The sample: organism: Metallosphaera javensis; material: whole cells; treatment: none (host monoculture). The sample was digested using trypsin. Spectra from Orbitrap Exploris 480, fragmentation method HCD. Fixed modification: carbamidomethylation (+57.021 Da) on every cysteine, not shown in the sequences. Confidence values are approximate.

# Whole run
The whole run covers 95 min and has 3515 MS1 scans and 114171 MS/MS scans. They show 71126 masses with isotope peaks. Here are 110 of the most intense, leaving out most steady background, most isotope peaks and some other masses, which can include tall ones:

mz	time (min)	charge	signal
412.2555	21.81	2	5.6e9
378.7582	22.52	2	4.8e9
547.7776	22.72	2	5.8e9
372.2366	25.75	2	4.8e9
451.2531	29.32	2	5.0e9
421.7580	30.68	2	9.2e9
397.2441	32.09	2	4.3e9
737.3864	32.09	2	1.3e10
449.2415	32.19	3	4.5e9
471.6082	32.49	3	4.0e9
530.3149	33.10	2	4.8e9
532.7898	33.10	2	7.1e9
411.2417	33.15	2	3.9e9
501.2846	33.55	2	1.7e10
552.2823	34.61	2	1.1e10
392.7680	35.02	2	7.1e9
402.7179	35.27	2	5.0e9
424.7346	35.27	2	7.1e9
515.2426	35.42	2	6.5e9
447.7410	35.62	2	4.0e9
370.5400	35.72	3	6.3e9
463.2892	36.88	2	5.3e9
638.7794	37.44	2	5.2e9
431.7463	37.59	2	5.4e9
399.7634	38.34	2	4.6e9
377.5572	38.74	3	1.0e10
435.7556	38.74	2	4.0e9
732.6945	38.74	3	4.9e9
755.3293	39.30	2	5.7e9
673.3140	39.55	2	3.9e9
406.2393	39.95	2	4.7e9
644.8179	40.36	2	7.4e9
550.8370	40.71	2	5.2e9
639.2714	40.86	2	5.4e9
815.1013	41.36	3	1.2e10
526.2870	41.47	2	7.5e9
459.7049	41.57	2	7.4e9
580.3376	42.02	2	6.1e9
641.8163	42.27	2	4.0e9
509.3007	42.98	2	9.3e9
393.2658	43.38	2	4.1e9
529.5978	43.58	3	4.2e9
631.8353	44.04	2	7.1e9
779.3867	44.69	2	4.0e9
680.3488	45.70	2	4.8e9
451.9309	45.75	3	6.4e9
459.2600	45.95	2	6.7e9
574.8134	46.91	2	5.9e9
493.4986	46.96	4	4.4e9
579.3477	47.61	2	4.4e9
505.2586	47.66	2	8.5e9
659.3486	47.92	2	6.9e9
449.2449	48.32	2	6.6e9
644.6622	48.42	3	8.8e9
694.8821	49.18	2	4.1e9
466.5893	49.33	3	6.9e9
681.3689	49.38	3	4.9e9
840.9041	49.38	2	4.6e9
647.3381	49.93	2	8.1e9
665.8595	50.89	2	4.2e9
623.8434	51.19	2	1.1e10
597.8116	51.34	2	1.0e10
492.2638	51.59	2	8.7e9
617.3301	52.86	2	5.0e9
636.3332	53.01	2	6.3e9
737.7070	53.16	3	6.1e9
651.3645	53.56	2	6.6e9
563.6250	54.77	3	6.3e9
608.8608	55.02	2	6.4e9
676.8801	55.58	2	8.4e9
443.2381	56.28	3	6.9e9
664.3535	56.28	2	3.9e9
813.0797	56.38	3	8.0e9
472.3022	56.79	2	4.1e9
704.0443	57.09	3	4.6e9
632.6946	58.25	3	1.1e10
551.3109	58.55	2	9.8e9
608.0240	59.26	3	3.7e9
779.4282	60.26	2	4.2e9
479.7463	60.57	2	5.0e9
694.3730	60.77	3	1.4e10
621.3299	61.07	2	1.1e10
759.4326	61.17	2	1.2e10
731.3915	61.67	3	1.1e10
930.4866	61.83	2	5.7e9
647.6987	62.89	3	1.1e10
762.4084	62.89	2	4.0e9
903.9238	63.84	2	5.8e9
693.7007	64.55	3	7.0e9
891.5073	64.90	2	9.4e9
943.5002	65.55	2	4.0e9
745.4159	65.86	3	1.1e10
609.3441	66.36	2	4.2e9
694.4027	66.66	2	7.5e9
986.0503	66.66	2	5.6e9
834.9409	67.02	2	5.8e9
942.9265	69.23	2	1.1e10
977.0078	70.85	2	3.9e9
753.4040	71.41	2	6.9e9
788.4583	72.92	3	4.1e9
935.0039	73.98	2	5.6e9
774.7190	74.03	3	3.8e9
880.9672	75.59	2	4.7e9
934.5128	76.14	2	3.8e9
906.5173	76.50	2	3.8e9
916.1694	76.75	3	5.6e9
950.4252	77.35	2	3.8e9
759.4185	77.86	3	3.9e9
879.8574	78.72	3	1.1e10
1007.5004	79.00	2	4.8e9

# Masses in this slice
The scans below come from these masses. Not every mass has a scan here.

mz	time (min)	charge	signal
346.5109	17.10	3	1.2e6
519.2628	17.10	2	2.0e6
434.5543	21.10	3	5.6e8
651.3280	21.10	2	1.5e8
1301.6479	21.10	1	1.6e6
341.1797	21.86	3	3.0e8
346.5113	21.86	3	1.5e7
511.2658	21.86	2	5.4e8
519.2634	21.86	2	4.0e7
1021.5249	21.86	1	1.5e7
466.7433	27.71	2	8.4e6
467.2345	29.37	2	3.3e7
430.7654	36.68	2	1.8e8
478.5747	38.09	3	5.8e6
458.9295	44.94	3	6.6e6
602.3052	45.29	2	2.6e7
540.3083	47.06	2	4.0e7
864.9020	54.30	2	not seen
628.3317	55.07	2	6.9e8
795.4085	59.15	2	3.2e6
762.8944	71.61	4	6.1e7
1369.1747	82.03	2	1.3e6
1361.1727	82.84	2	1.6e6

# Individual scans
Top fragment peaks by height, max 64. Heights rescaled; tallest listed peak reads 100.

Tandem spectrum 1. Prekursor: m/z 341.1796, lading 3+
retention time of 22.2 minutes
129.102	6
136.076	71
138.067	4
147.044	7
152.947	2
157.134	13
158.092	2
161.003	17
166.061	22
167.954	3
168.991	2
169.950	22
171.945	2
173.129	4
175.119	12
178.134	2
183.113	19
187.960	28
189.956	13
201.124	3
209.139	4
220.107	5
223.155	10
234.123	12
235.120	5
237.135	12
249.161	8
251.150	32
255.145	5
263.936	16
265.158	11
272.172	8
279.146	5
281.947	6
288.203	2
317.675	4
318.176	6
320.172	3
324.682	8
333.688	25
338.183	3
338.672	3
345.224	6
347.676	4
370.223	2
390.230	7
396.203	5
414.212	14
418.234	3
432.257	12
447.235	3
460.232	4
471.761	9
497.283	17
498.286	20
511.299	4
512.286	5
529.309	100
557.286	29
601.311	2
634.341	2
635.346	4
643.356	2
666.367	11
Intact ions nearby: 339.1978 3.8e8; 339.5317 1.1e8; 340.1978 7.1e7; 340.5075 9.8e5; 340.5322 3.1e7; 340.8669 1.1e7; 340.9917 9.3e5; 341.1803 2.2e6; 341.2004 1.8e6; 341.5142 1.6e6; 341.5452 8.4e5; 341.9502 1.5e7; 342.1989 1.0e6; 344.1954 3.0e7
Matched peaks:
m/z 175.119: y1
m/z 272.172: y2
m/z 460.232: y4
m/z 557.286: y5
m/z 279.146: y5++
m/z 347.676: y6++
m/z 158.092: y1-NH3
m/z 255.145: y2-NH3
m/z 447.235: b4-H2O
m/z 601.311: b6-H2O
m/z 201.124: a2
ID: EVVHPGMPR
Probability correct: 0.90

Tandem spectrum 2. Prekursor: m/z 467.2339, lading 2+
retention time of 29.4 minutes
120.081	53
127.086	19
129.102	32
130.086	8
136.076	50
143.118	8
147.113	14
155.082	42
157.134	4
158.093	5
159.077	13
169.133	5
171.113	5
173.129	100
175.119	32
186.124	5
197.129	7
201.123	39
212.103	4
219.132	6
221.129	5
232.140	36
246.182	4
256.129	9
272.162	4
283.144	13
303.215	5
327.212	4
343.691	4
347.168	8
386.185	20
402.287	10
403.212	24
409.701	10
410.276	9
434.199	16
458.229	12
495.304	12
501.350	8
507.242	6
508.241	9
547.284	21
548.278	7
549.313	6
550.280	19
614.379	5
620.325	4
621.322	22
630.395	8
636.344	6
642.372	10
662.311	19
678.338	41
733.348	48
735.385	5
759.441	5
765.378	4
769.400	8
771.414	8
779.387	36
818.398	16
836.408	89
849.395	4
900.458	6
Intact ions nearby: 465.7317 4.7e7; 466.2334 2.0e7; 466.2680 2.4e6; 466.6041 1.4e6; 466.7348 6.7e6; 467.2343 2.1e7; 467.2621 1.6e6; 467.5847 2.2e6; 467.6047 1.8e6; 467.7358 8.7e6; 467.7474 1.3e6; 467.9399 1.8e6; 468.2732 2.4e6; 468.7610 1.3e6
Matched peaks:
m/z 175.119: y1
m/z 232.140: y2
m/z 347.168: y3
m/z 434.199: y4
m/z 547.284: y5
m/z 662.311: y6
m/z 733.348: y7
m/z 201.123: b2
m/z 272.162: b3
m/z 158.093: y1-NH3
m/z 173.129: a2
m/z 458.229: parent-H2O++
ID: SLADLSN[Deamidated]GR
Probability correct: 0.98
Probable co-eluting peptide: PGTGAFPMR (2+, m/z 467.23): b2 155.082, b3 256.129, y3 403.212, y4 550.280, y5 621.322, y6 678.338, y7 779.387, y8 836.408

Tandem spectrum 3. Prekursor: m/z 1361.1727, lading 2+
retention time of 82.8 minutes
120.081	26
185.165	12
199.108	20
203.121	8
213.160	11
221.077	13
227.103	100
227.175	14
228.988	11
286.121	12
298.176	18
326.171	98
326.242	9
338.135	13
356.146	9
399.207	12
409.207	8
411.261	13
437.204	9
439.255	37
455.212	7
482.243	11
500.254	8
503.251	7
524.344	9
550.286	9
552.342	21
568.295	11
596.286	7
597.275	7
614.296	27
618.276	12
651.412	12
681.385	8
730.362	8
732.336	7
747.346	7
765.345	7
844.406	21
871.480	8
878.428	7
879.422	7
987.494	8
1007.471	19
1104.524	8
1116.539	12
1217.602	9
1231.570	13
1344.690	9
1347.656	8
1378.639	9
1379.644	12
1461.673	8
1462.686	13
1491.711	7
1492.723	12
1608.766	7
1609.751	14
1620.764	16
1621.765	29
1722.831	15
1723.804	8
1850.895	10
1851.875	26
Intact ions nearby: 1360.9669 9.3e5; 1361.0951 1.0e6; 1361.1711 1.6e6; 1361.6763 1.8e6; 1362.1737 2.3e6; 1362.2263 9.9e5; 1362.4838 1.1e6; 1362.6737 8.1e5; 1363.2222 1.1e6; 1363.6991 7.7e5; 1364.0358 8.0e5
Matched peaks:
m/z 221.077: y2
m/z 871.480: y8
m/z 730.362: b7
m/z 844.406: b8
m/z 1104.524: b10
m/z 1217.602: b11
m/z 1461.673: b13
m/z 203.121: a2
m/z 120.081: imm. F
m/z 1462.686: b13 13C
ID: MVPGMLTNPYLEDFIEPEVLLVSD
Probability correct: 0.90

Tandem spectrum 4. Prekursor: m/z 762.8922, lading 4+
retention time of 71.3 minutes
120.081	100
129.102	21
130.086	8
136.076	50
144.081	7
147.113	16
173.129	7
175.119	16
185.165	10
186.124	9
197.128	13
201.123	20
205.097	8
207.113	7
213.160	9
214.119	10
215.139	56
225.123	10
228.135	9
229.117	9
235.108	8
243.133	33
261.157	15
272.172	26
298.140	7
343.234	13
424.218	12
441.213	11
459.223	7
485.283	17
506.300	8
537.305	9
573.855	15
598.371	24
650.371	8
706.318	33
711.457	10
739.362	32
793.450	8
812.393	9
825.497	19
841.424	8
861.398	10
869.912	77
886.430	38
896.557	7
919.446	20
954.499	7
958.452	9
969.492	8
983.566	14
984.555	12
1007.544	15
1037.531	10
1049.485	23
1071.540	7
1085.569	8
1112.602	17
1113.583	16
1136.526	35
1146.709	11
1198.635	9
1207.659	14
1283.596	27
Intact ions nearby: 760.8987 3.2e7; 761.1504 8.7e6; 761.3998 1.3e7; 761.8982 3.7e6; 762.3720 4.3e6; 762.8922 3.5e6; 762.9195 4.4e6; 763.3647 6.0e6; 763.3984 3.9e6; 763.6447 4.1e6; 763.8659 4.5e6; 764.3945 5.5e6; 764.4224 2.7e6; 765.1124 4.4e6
Matched peaks: none made
ID: no reliable match

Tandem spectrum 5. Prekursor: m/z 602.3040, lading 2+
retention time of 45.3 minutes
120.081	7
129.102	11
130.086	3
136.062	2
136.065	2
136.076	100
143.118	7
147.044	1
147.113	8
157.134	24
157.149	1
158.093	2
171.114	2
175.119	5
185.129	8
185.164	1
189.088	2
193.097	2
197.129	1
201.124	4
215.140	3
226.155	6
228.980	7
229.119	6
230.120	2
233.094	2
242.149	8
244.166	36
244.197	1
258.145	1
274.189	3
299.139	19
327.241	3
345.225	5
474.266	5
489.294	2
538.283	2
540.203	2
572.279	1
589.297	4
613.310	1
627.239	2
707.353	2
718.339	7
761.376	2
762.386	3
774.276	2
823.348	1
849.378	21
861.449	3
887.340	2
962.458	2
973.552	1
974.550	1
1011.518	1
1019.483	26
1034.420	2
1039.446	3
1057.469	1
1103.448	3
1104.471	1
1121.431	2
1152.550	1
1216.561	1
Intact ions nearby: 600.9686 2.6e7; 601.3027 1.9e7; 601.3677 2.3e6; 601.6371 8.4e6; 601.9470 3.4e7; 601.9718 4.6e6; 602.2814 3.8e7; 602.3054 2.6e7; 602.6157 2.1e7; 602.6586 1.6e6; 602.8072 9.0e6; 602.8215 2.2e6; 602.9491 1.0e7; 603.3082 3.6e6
Matched peaks:
m/z 175.119: y1
m/z 345.225: y3
m/z 474.266: y4
m/z 589.297: y5
m/z 718.339: y6
m/z 849.378: y7
m/z 962.458: y8
m/z 1019.483: y9
m/z 185.129: b2
m/z 242.149: b3
m/z 158.093: y1-NH3
m/z 157.134: a2
ID: AIGIMEDEGLR
Probability correct: 0.99

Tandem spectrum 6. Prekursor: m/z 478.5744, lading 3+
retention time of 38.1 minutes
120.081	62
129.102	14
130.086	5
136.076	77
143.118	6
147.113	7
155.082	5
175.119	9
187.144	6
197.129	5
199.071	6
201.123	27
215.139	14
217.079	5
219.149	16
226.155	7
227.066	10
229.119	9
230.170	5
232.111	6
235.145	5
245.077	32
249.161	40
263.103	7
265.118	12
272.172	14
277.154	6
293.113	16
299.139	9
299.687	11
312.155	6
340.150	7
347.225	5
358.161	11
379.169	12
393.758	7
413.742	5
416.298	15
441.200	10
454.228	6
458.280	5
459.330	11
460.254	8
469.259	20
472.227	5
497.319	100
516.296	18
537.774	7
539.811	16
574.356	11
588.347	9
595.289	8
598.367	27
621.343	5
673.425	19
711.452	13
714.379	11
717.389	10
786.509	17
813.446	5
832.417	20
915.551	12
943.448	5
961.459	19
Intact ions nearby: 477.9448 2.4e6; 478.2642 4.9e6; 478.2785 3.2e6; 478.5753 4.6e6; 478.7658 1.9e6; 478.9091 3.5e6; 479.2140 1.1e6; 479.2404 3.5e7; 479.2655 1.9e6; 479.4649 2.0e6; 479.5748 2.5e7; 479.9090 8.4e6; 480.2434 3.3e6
Matched peaks:
m/z 147.113: y1
m/z 714.379: y6
m/z 813.446: y7
m/z 129.102: y1-H2O
m/z 130.086: y1-NH3
m/z 120.081: imm. F
ID: EALFCVTEVHTK
Probability correct: 0.90

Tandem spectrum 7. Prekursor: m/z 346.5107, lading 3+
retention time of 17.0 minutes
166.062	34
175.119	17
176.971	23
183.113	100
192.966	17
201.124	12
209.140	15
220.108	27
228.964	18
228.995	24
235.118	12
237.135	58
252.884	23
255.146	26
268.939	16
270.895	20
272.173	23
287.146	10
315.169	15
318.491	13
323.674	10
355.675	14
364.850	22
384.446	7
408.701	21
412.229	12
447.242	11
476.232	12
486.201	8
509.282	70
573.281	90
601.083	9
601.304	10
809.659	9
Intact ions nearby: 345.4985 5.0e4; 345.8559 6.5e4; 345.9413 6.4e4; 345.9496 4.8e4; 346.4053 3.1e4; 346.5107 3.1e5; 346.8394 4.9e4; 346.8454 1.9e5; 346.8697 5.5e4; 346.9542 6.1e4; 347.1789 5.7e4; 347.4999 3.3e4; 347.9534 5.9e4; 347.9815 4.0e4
Against scan 1, this peptide measures about 15.99 Da heavier. Recurring here: that scan's y1 and y2. Moved by the same mass, divided by the ion's charge: scan 1's y4 to 476.232, y5 to 573.281, y5++ to 287.146, y6++ to 355.675.
Matched peaks:
m/z 175.119: y1
m/z 272.173: y2
m/z 476.232: y4
m/z 573.281: y5
m/z 287.146: y5++
m/z 355.675: y6++
m/z 255.146: y2-NH3
m/z 412.229: y4-CH4SO
m/z 509.282: y5-CH4SO
m/z 323.674: y6-CH4SO++
m/z 447.242: b4-H2O
m/z 601.304: b6-H2O
m/z 201.124: a2
ID: EVVHPGM[Oxidation]PR
Probability correct: 0.99

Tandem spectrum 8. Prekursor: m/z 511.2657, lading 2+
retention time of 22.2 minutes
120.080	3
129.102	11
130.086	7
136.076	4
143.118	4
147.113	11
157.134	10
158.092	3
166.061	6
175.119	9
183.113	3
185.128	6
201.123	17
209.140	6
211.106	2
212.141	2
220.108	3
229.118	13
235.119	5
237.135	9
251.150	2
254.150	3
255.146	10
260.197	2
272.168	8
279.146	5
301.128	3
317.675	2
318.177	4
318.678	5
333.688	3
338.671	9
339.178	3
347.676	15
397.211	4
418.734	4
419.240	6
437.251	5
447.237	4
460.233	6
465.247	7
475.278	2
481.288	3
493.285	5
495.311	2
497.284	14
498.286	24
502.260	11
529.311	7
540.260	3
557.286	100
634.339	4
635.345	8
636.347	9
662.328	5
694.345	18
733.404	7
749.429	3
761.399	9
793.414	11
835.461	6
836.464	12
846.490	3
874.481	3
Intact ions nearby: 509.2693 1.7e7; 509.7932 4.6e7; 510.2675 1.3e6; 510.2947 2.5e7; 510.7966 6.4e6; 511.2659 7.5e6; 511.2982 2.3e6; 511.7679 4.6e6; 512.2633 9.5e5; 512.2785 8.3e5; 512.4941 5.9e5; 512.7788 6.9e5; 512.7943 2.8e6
Same neutral mass as scan 1, at another charge and at about the same time. The peaks in common include that scan's y1, y4, y5, y5++ and y6++.
Matched peaks:
m/z 175.119: y1
m/z 460.233: y4
m/z 557.286: y5
m/z 279.146: y5++
m/z 694.345: y6
m/z 347.676: y6++
m/z 793.414: y7
m/z 397.211: y7++
m/z 229.118: b2
m/z 465.247: b4
m/z 158.092: y1-NH3
m/z 255.146: y2-NH3
m/z 540.260: y5-NH3
m/z 211.106: b2-H2O
m/z 447.237: b4-H2O
m/z 201.123: a2
m/z 437.251: a4
m/z 502.260: parent-H2O++
m/z 209.140: internal VH-CO
m/z 235.119: internal HP
m/z 237.135: internal VH
ID: EVVHPGMPR
Probability correct: 0.99

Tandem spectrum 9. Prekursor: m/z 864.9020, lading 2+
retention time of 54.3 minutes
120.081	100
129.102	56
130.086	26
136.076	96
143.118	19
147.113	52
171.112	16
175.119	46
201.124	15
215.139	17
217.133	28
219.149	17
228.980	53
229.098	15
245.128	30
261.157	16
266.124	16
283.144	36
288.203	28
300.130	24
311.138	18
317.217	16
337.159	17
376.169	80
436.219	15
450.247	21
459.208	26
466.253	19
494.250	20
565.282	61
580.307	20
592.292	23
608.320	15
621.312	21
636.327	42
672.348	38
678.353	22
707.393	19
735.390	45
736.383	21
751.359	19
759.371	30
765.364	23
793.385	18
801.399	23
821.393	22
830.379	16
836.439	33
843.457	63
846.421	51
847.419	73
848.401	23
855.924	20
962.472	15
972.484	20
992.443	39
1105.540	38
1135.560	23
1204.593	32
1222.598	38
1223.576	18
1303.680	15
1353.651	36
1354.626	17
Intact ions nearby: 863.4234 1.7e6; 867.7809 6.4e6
Matched peaks:
m/z 147.113: y1
m/z 317.217: y3
m/z 843.457: y8
m/z 972.484: y9
m/z 1135.560: y10
m/z 1222.598: y11
m/z 1353.651: y12
m/z 229.098: b2
m/z 376.169: b3
m/z 129.102: y1-H2O
m/z 130.086: y1-NH3
m/z 1204.593: y11-H2O
m/z 120.081: imm. F
m/z 136.076: imm. Y
ID: MPFMSYEPSNEVAVK
Probability correct: 0.99

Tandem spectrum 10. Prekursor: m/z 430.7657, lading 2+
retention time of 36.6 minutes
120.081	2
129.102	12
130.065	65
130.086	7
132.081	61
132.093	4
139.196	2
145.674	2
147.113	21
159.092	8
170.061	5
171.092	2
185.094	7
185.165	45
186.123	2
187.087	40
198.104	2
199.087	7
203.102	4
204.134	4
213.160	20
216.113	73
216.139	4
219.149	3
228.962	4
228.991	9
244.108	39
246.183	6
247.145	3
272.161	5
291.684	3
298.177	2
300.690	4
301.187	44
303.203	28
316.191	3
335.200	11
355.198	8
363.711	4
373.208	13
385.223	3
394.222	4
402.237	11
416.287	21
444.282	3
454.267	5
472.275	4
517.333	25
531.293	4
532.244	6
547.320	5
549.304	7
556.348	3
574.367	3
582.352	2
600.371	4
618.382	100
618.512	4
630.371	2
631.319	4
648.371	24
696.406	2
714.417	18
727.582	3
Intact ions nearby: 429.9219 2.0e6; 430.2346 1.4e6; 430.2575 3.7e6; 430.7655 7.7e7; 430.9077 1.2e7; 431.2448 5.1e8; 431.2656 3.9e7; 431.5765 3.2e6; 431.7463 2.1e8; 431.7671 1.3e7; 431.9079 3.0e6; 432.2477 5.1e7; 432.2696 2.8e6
Matched peaks:
m/z 147.113: y1
m/z 204.134: y2
m/z 301.187: y3
m/z 402.237: y4
m/z 549.304: y5
m/z 648.371: y6
m/z 213.160: b2
m/z 714.417: b7
m/z 129.102: y1-H2O
m/z 130.086: y1-NH3
m/z 186.123: y2-H2O
m/z 531.293: y5-H2O
m/z 696.406: b7-H2O
m/z 185.165: a2
m/z 120.081: imm. F
ID: LVVFTPGK
Probability correct: 0.99

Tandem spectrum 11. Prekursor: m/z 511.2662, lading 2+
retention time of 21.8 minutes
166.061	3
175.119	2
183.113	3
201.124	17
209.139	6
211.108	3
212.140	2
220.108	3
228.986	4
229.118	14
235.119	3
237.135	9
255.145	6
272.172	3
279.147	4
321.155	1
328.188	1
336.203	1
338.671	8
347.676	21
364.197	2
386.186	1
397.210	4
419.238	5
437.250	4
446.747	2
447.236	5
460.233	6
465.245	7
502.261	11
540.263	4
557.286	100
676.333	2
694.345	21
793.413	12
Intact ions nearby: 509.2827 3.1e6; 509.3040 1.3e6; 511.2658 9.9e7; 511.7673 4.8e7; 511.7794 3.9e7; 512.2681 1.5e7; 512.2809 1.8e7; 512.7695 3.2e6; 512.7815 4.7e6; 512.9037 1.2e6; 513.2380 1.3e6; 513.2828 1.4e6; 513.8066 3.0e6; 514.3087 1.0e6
The same neutral mass as scan 1, at another charge and at about the same time. The peaks in common include that scan's y1, y2, y4, y5, y5++ and y6++.
Matched peaks:
m/z 175.119: y1
m/z 272.172: y2
m/z 460.233: y4
m/z 557.286: y5
m/z 279.147: y5++
m/z 694.345: y6
m/z 347.676: y6++
m/z 793.413: y7
m/z 397.210: y7++
m/z 446.747: y8++
m/z 229.118: b2
m/z 328.188: b3
m/z 465.245: b4
m/z 255.145: y2-NH3
m/z 386.186: y3-NH3
m/z 540.263: y5-NH3
m/z 211.108: b2-H2O
m/z 447.236: b4-H2O
m/z 201.124: a2
m/z 437.250: a4
m/z 502.261: parent-H2O++
m/z 209.139: internal VH-CO
m/z 235.119: internal HP
m/z 237.135: internal VH
m/z 336.203: internal VVH
ID: EVVHPGMPR
Probability correct: 0.99

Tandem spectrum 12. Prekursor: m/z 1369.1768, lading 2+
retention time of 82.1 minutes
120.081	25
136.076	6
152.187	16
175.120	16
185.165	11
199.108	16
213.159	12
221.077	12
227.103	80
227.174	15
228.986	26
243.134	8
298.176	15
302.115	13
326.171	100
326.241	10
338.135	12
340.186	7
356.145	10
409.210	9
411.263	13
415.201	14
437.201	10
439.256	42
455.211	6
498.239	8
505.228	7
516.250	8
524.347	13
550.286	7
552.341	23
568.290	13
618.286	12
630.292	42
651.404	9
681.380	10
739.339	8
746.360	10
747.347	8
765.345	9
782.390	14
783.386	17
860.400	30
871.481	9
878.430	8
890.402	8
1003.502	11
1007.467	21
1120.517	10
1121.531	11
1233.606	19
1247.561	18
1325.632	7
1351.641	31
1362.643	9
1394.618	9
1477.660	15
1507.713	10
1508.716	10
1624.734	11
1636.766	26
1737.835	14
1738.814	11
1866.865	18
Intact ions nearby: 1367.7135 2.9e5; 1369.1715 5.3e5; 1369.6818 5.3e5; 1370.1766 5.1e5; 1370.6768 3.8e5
Matched peaks:
m/z 221.077: y2
m/z 871.481: y8
m/z 746.360: b7
m/z 860.400: b8
m/z 1120.517: b10
m/z 1233.606: b11
m/z 1362.643: b12
m/z 1477.660: b13
m/z 1624.734: b14
m/z 1737.835: b15
m/z 1866.865: b16
m/z 120.081: imm. F
m/z 136.076: imm. Y
ID: MVPGM[Oxidation]LTNPYLEDFIEPEVLLVSD
Probability correct: 0.45
Runners-up: MVP[Oxidation]GMLTNPYLEDFIEPEVLLVSD 0.30; M[Oxidation]VPGMLTNPYLEDFIEPEVLLVSD 0.10
Too few site-determining ions to place the modification firmly.

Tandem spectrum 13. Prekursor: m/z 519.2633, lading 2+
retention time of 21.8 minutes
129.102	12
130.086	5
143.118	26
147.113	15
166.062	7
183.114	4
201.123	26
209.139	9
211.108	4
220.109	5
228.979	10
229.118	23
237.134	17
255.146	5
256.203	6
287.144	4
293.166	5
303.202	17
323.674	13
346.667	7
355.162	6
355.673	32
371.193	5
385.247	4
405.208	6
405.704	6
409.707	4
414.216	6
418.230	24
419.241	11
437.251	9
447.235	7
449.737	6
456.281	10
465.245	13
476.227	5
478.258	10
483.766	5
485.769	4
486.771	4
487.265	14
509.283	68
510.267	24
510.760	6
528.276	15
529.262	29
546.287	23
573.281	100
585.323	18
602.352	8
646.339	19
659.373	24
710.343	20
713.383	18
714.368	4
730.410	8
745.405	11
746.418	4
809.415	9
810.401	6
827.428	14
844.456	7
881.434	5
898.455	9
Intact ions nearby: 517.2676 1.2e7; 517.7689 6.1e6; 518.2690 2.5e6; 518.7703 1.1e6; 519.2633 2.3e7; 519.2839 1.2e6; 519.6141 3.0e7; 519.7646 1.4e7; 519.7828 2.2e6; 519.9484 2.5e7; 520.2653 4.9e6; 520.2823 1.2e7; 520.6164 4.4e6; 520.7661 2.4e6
The same neutral mass as scan 7, at another charge, but 5 min later. Shared peaks include that scan's y4, y5, y5++ and y6++.
Matched peaks:
m/z 476.227: y4
m/z 573.281: y5
m/z 287.144: y5++
m/z 710.343: y6
m/z 355.673: y6++
m/z 809.415: y7
m/z 405.208: y7++
m/z 229.118: b2
m/z 465.245: b4
m/z 255.146: y2-NH3
m/z 509.283: y5-CH4SO
m/z 646.339: y6-CH4SO
m/z 323.674: y6-CH4SO++
m/z 745.405: y7-CH4SO
m/z 211.108: b2-H2O
m/z 447.235: b4-H2O
m/z 201.123: a2
m/z 437.251: a4
m/z 487.265: parent-CH4SO++
ID: EVVHPGM[Oxidation]PR
Probability correct: 0.99

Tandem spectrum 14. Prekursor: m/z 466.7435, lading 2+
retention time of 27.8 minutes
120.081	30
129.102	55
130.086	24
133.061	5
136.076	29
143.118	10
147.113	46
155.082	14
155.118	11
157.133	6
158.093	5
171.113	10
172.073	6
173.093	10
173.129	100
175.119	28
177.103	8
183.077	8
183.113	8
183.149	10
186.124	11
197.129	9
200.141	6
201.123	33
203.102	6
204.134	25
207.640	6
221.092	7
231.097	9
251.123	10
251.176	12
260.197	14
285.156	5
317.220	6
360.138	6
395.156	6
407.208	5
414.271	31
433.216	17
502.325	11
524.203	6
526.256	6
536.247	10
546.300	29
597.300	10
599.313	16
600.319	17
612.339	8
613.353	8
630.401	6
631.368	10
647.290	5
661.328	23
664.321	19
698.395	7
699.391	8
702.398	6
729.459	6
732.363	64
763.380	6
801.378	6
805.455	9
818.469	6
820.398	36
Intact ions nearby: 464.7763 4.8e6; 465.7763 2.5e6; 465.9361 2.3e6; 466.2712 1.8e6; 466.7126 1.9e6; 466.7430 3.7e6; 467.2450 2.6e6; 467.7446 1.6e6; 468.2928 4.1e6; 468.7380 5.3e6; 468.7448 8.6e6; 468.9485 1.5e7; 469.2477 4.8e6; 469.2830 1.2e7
Relative to scan 2, the neutral mass is about 0.98 Da lighter. Shared peaks include that scan's b2 and y1. Moved by the same mass: that scan's y4 to 433.216, y5 to 546.300, y6 to 661.328, y7 to 732.363.
Matched peaks:
m/z 175.119: y1
m/z 433.216: y4
m/z 546.300: y5
m/z 661.328: y6
m/z 732.363: y7
m/z 201.123: b2
m/z 158.093: y1-NH3
m/z 183.113: b2-H2O
m/z 173.129: a2
ID: SLADLSNGR
Probability correct: 0.99
Probable co-eluting peptide: IGVQEMTR (2+, m/z 467.24): b2 171.113, y3 407.208, y4 536.247, y6 763.380, y7 820.398

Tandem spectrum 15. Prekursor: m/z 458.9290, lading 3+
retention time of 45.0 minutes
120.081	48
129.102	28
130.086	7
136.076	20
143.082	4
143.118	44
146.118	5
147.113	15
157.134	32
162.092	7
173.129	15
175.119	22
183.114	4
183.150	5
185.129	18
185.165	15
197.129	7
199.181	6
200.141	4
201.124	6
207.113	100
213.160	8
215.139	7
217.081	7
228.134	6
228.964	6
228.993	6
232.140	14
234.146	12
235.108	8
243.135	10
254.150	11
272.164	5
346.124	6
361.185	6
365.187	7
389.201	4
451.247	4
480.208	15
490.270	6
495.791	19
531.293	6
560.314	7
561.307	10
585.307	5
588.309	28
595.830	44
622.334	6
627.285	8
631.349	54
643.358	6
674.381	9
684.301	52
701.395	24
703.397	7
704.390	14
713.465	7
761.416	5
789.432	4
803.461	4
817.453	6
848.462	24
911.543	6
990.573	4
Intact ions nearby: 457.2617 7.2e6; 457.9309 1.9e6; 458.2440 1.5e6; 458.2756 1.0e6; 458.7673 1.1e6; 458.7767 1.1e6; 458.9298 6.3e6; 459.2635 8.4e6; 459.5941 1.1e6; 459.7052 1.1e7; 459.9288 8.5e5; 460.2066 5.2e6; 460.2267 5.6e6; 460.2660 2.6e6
Matched peaks:
m/z 175.119: y1
m/z 232.140: y2
m/z 361.185: y3
m/z 531.293: y5
m/z 588.309: y6
m/z 701.395: y7
m/z 848.462: y8
m/z 990.573: y9
m/z 495.791: y9++
m/z 560.314: y10++
m/z 595.830: y11++
m/z 631.349: y12++
m/z 185.129: b2
m/z 674.381: b6
m/z 157.134: a2
m/z 228.134: internal LGG
m/z 490.270: internal AEK[Methyl]F
m/z 120.081: imm. F
ID: LAAEK[Methyl]FLGGLEGR
Probability correct: 0.90

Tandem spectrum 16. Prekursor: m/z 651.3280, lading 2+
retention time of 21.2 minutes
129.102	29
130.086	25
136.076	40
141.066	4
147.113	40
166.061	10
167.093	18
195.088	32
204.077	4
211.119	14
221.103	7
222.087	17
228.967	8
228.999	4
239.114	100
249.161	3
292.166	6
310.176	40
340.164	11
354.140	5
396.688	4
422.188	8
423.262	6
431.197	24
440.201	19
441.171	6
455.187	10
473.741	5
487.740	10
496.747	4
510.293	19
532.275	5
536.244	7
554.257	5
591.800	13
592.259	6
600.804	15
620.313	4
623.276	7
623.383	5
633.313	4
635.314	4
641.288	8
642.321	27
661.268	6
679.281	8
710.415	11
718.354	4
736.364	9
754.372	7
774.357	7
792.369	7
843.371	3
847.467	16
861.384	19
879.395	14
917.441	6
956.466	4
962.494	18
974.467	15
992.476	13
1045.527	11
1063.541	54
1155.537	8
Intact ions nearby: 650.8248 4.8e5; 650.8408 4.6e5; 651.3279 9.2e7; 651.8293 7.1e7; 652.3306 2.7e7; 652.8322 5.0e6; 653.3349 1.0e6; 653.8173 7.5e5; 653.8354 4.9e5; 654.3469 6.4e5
Matched peaks:
m/z 147.113: y1
m/z 310.176: y2
m/z 423.262: y3
m/z 510.293: y4
m/z 623.383: y5
m/z 710.415: y6
m/z 847.467: y7
m/z 962.494: y8
m/z 1063.541: y9
m/z 532.275: y9++
m/z 600.804: y10++
m/z 239.114: b2
m/z 340.164: b3
m/z 455.187: b4
m/z 679.281: b6
m/z 792.369: b7
m/z 396.688: b7++
m/z 879.395: b8
m/z 440.201: b8++
m/z 992.476: b9
m/z 496.747: b9++
m/z 1155.537: b10
m/z 129.102: y1-H2O
m/z 130.086: y1-NH3
m/z 292.166: y2-H2O
m/z 1045.527: y9-H2O
m/z 591.800: y10-H2O++
m/z 221.103: b2-H2O
m/z 661.268: b6-H2O
m/z 774.357: b7-H2O
m/z 861.384: b8-H2O
m/z 431.197: b8-H2O++
m/z 974.467: b9-H2O
m/z 487.740: b9-H2O++
m/z 211.119: a2
m/z 642.321: parent-H2O++
m/z 354.140: internal HTD
m/z 441.171: internal TDHS
m/z 136.076: imm. Y
ID: THTDHSISLYK
Probability correct: 0.99

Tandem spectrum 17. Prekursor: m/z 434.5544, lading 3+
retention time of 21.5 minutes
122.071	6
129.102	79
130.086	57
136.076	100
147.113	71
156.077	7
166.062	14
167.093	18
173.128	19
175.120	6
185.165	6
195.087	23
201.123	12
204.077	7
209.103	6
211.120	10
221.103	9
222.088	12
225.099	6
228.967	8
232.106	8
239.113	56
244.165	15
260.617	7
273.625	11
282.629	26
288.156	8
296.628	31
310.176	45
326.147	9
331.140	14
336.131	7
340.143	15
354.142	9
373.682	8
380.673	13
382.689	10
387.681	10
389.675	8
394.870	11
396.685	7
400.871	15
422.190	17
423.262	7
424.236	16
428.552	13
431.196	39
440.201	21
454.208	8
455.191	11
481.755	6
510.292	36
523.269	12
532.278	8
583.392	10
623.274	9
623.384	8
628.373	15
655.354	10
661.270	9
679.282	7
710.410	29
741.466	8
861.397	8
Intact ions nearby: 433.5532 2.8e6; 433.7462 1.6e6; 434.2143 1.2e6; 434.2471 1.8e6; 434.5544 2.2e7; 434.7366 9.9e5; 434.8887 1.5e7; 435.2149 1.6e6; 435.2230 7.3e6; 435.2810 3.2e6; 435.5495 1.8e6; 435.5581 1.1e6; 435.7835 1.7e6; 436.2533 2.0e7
The same neutral mass as scan 16, at another charge and at about the same time. Recurring here: scan 16's b8++, y1, y2, y3, y4, y5, y6 and y9++.
Matched peaks:
m/z 147.113: y1
m/z 310.176: y2
m/z 423.262: y3
m/z 510.292: y4
m/z 623.384: y5
m/z 710.410: y6
m/z 424.236: y7++
m/z 481.755: y8++
m/z 532.278: y9++
m/z 400.871: y10+++
m/z 239.113: b2
m/z 455.191: b4
m/z 296.628: b5++
m/z 679.282: b6
m/z 340.143: b6++
m/z 396.685: b7++
m/z 440.201: b8++
m/z 129.102: y1-H2O
m/z 130.086: y1-NH3
m/z 523.269: y9-H2O++
m/z 221.103: b2-H2O
m/z 661.270: b6-H2O
m/z 331.140: b6-H2O++
m/z 387.681: b7-H2O++
m/z 861.397: b8-H2O
m/z 431.196: b8-H2O++
m/z 211.120: a2
m/z 428.552: parent-H2O+++
m/z 173.128: internal SI-CO
m/z 201.123: internal SI
m/z 225.099: internal HS
m/z 288.156: internal SIS
m/z 336.131: internal HTD-H2O
m/z 354.142: internal HTD
m/z 136.076: imm. Y
ID: THTDHSISLYK
Probability correct: 0.99

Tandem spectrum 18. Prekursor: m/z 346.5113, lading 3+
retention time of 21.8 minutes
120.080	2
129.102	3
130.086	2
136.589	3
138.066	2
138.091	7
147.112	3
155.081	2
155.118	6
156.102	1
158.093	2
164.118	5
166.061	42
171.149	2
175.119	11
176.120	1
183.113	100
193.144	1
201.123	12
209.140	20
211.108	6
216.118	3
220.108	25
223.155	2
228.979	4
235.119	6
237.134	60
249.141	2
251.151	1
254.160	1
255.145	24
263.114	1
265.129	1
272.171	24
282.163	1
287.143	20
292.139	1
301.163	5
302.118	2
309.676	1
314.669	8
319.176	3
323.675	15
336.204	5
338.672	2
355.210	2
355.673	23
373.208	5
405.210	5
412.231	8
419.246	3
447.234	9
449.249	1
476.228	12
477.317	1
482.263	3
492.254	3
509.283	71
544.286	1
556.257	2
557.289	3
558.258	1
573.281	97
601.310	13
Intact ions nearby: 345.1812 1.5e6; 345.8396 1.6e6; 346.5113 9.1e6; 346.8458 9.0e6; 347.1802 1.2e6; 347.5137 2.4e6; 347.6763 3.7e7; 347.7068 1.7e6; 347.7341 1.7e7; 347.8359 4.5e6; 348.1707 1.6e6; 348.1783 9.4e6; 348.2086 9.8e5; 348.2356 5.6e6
The same neutral mass as scan 13, at another charge and at about the same time. Recurring here: scan 13's y4, y5, y5++, y6++ and y7++.
Matched peaks:
m/z 175.119: y1
m/z 272.171: y2
m/z 136.589: y2++
m/z 476.228: y4
m/z 573.281: y5
m/z 287.143: y5++
m/z 355.673: y6++
m/z 405.210: y7++
m/z 158.093: y1-NH3
m/z 254.160: y2-H2O
m/z 255.145: y2-NH3
m/z 355.210: y3-CH4SO
m/z 412.231: y4-CH4SO
m/z 509.283: y5-CH4SO
m/z 556.257: y5-NH3
m/z 323.675: y6-CH4SO++
m/z 373.208: y7-CH4SO++
m/z 211.108: b2-H2O
m/z 447.234: b4-H2O
m/z 544.286: b5-H2O
m/z 601.310: b6-H2O
m/z 201.123: a2
m/z 292.139: internal HPG
m/z 302.118: internal PGM[Oxidation]
m/z 336.204: internal VVH
ID: EVVHPGM[Oxidation]PR
Probability correct: 0.99

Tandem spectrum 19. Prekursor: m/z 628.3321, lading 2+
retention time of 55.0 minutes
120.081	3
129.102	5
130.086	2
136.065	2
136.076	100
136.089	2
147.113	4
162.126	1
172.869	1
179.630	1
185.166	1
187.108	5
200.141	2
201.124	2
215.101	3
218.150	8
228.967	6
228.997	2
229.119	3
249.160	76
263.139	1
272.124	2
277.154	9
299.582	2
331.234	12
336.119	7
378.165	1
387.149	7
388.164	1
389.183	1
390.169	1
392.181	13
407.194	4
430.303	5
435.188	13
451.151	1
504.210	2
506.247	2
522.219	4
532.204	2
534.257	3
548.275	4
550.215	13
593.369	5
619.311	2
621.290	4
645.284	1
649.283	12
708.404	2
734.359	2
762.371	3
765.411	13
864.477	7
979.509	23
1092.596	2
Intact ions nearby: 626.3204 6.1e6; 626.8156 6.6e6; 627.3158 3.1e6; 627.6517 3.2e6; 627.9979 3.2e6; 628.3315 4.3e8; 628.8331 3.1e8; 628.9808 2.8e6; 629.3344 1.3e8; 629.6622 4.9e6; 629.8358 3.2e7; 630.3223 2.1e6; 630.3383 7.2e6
Matched peaks:
m/z 147.113: y1
m/z 218.150: y2
m/z 331.234: y3
m/z 430.303: y4
m/z 593.369: y5
m/z 765.411: y7
m/z 864.477: y8
m/z 979.509: y9
m/z 1092.596: y10
m/z 277.154: b2
m/z 392.181: b3
m/z 548.275: b5
m/z 129.102: y1-H2O
m/z 130.086: y1-NH3
m/z 200.141: y2-H2O
m/z 201.124: y2-NH3
m/z 645.284: b6-H2O
m/z 249.160: a2
m/z 187.108: internal DV-CO
m/z 215.101: internal DV
m/z 229.119: internal ID
m/z 263.139: internal YV
m/z 272.124: internal DVG
m/z 336.119: internal GDY
m/z 378.165: internal DYV
m/z 387.149: internal DVGD
m/z 435.188: internal VGDY
m/z 136.076: imm. Y
ID: YIDVGDYVIAK
Probability correct: 0.99

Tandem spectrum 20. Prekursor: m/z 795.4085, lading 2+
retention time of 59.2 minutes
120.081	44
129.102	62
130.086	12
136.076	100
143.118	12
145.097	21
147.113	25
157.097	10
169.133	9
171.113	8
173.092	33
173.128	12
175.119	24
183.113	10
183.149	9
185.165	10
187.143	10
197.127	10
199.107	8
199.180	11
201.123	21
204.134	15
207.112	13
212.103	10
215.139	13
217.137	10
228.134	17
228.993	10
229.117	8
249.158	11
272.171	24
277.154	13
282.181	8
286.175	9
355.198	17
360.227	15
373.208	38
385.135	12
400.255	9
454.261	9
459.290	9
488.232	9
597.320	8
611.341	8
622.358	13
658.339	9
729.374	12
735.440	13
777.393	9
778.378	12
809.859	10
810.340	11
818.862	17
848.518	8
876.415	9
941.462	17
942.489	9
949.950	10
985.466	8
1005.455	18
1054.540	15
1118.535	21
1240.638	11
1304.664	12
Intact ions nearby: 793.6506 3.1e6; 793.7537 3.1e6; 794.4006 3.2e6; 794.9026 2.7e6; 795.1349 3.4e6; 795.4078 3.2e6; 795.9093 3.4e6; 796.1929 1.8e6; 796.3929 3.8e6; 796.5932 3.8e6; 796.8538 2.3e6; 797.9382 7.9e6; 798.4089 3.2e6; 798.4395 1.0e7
Matched peaks: none made
ID: no confident match

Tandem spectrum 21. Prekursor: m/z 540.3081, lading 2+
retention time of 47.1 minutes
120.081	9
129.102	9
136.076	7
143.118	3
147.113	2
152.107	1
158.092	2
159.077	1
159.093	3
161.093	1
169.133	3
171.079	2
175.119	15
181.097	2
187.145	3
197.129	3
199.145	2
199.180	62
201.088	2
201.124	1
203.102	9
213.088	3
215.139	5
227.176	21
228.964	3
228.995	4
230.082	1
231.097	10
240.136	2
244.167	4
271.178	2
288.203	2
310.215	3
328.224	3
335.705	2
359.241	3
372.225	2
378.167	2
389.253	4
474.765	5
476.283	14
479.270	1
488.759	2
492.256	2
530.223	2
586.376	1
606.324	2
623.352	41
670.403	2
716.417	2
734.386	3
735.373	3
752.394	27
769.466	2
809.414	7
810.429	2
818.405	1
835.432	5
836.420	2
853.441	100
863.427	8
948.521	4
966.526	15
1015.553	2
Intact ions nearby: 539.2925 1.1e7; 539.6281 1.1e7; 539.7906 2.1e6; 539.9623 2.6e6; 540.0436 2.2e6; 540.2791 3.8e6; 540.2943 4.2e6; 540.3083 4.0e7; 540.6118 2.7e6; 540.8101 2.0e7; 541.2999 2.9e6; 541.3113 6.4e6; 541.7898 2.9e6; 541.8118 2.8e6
Matched peaks: none made
ID: unassigned

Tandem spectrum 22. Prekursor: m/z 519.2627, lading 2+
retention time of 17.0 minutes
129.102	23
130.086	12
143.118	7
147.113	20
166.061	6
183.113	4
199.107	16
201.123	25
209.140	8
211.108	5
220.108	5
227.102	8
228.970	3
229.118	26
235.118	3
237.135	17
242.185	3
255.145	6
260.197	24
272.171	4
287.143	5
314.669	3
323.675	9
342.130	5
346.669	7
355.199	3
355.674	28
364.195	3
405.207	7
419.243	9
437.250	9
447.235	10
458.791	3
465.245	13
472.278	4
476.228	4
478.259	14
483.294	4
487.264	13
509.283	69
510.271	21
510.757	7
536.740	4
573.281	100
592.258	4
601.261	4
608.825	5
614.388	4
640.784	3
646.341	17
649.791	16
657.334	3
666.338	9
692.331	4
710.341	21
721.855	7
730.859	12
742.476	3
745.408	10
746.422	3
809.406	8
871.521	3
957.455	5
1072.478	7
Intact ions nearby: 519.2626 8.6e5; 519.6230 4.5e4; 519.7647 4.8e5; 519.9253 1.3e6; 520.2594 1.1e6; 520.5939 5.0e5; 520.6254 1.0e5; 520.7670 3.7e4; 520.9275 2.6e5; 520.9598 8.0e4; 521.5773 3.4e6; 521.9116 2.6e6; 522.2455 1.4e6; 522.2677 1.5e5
The same neutral mass as scan 7, at another charge and at about the same time. Recurring here: scan 7's y2, y4, y5, y5++ and y6++.
Matched peaks:
m/z 272.171: y2
m/z 476.228: y4
m/z 573.281: y5
m/z 287.143: y5++
m/z 710.341: y6
m/z 355.674: y6++
m/z 809.406: y7
m/z 405.207: y7++
m/z 229.118: b2
m/z 465.245: b4
m/z 255.145: y2-NH3
m/z 509.283: y5-CH4SO
m/z 646.341: y6-CH4SO
m/z 323.675: y6-CH4SO++
m/z 745.408: y7-CH4SO
m/z 211.108: b2-H2O
m/z 447.235: b4-H2O
m/z 201.123: a2
m/z 437.250: a4
m/z 487.264: parent-CH4SO++
ID: EVVHPGM[Oxidation]PR
Probability correct: 0.99

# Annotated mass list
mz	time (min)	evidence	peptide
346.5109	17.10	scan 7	EVVHPGM[Oxidation]PR
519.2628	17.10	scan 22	EVVHPGM[Oxidation]PR
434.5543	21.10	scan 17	THTDHSISLYK
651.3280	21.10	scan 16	THTDHSISLYK
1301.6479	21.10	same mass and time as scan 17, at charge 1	THTDHSISLYK
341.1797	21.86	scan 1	EVVHPGMPR
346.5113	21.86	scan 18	EVVHPGM[Oxidation]PR
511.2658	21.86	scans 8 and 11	EVVHPGMPR
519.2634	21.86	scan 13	EVVHPGM[Oxidation]PR
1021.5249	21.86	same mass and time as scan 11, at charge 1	EVVHPGMPR
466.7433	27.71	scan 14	SLADLSNGR
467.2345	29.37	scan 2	SLADLSN[Deamidated]GR
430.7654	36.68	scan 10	LVVFTPGK
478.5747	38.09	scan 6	EALFCVTEVHTK
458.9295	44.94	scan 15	LAAEK[Methyl]FLGGLEGR
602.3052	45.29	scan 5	AIGIMEDEGLR
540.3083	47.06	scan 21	unlabelled
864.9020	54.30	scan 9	MPFMSYEPSNEVAVK
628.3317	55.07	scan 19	YIDVGDYVIAK
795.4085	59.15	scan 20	unlabelled
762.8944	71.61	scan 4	unlabelled
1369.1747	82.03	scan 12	MVPGM[Oxidation]LTNPYLEDFIEPEVLLVSD (site uncertain)
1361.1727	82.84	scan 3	MVPGMLTNPYLEDFIEPEVLLVSD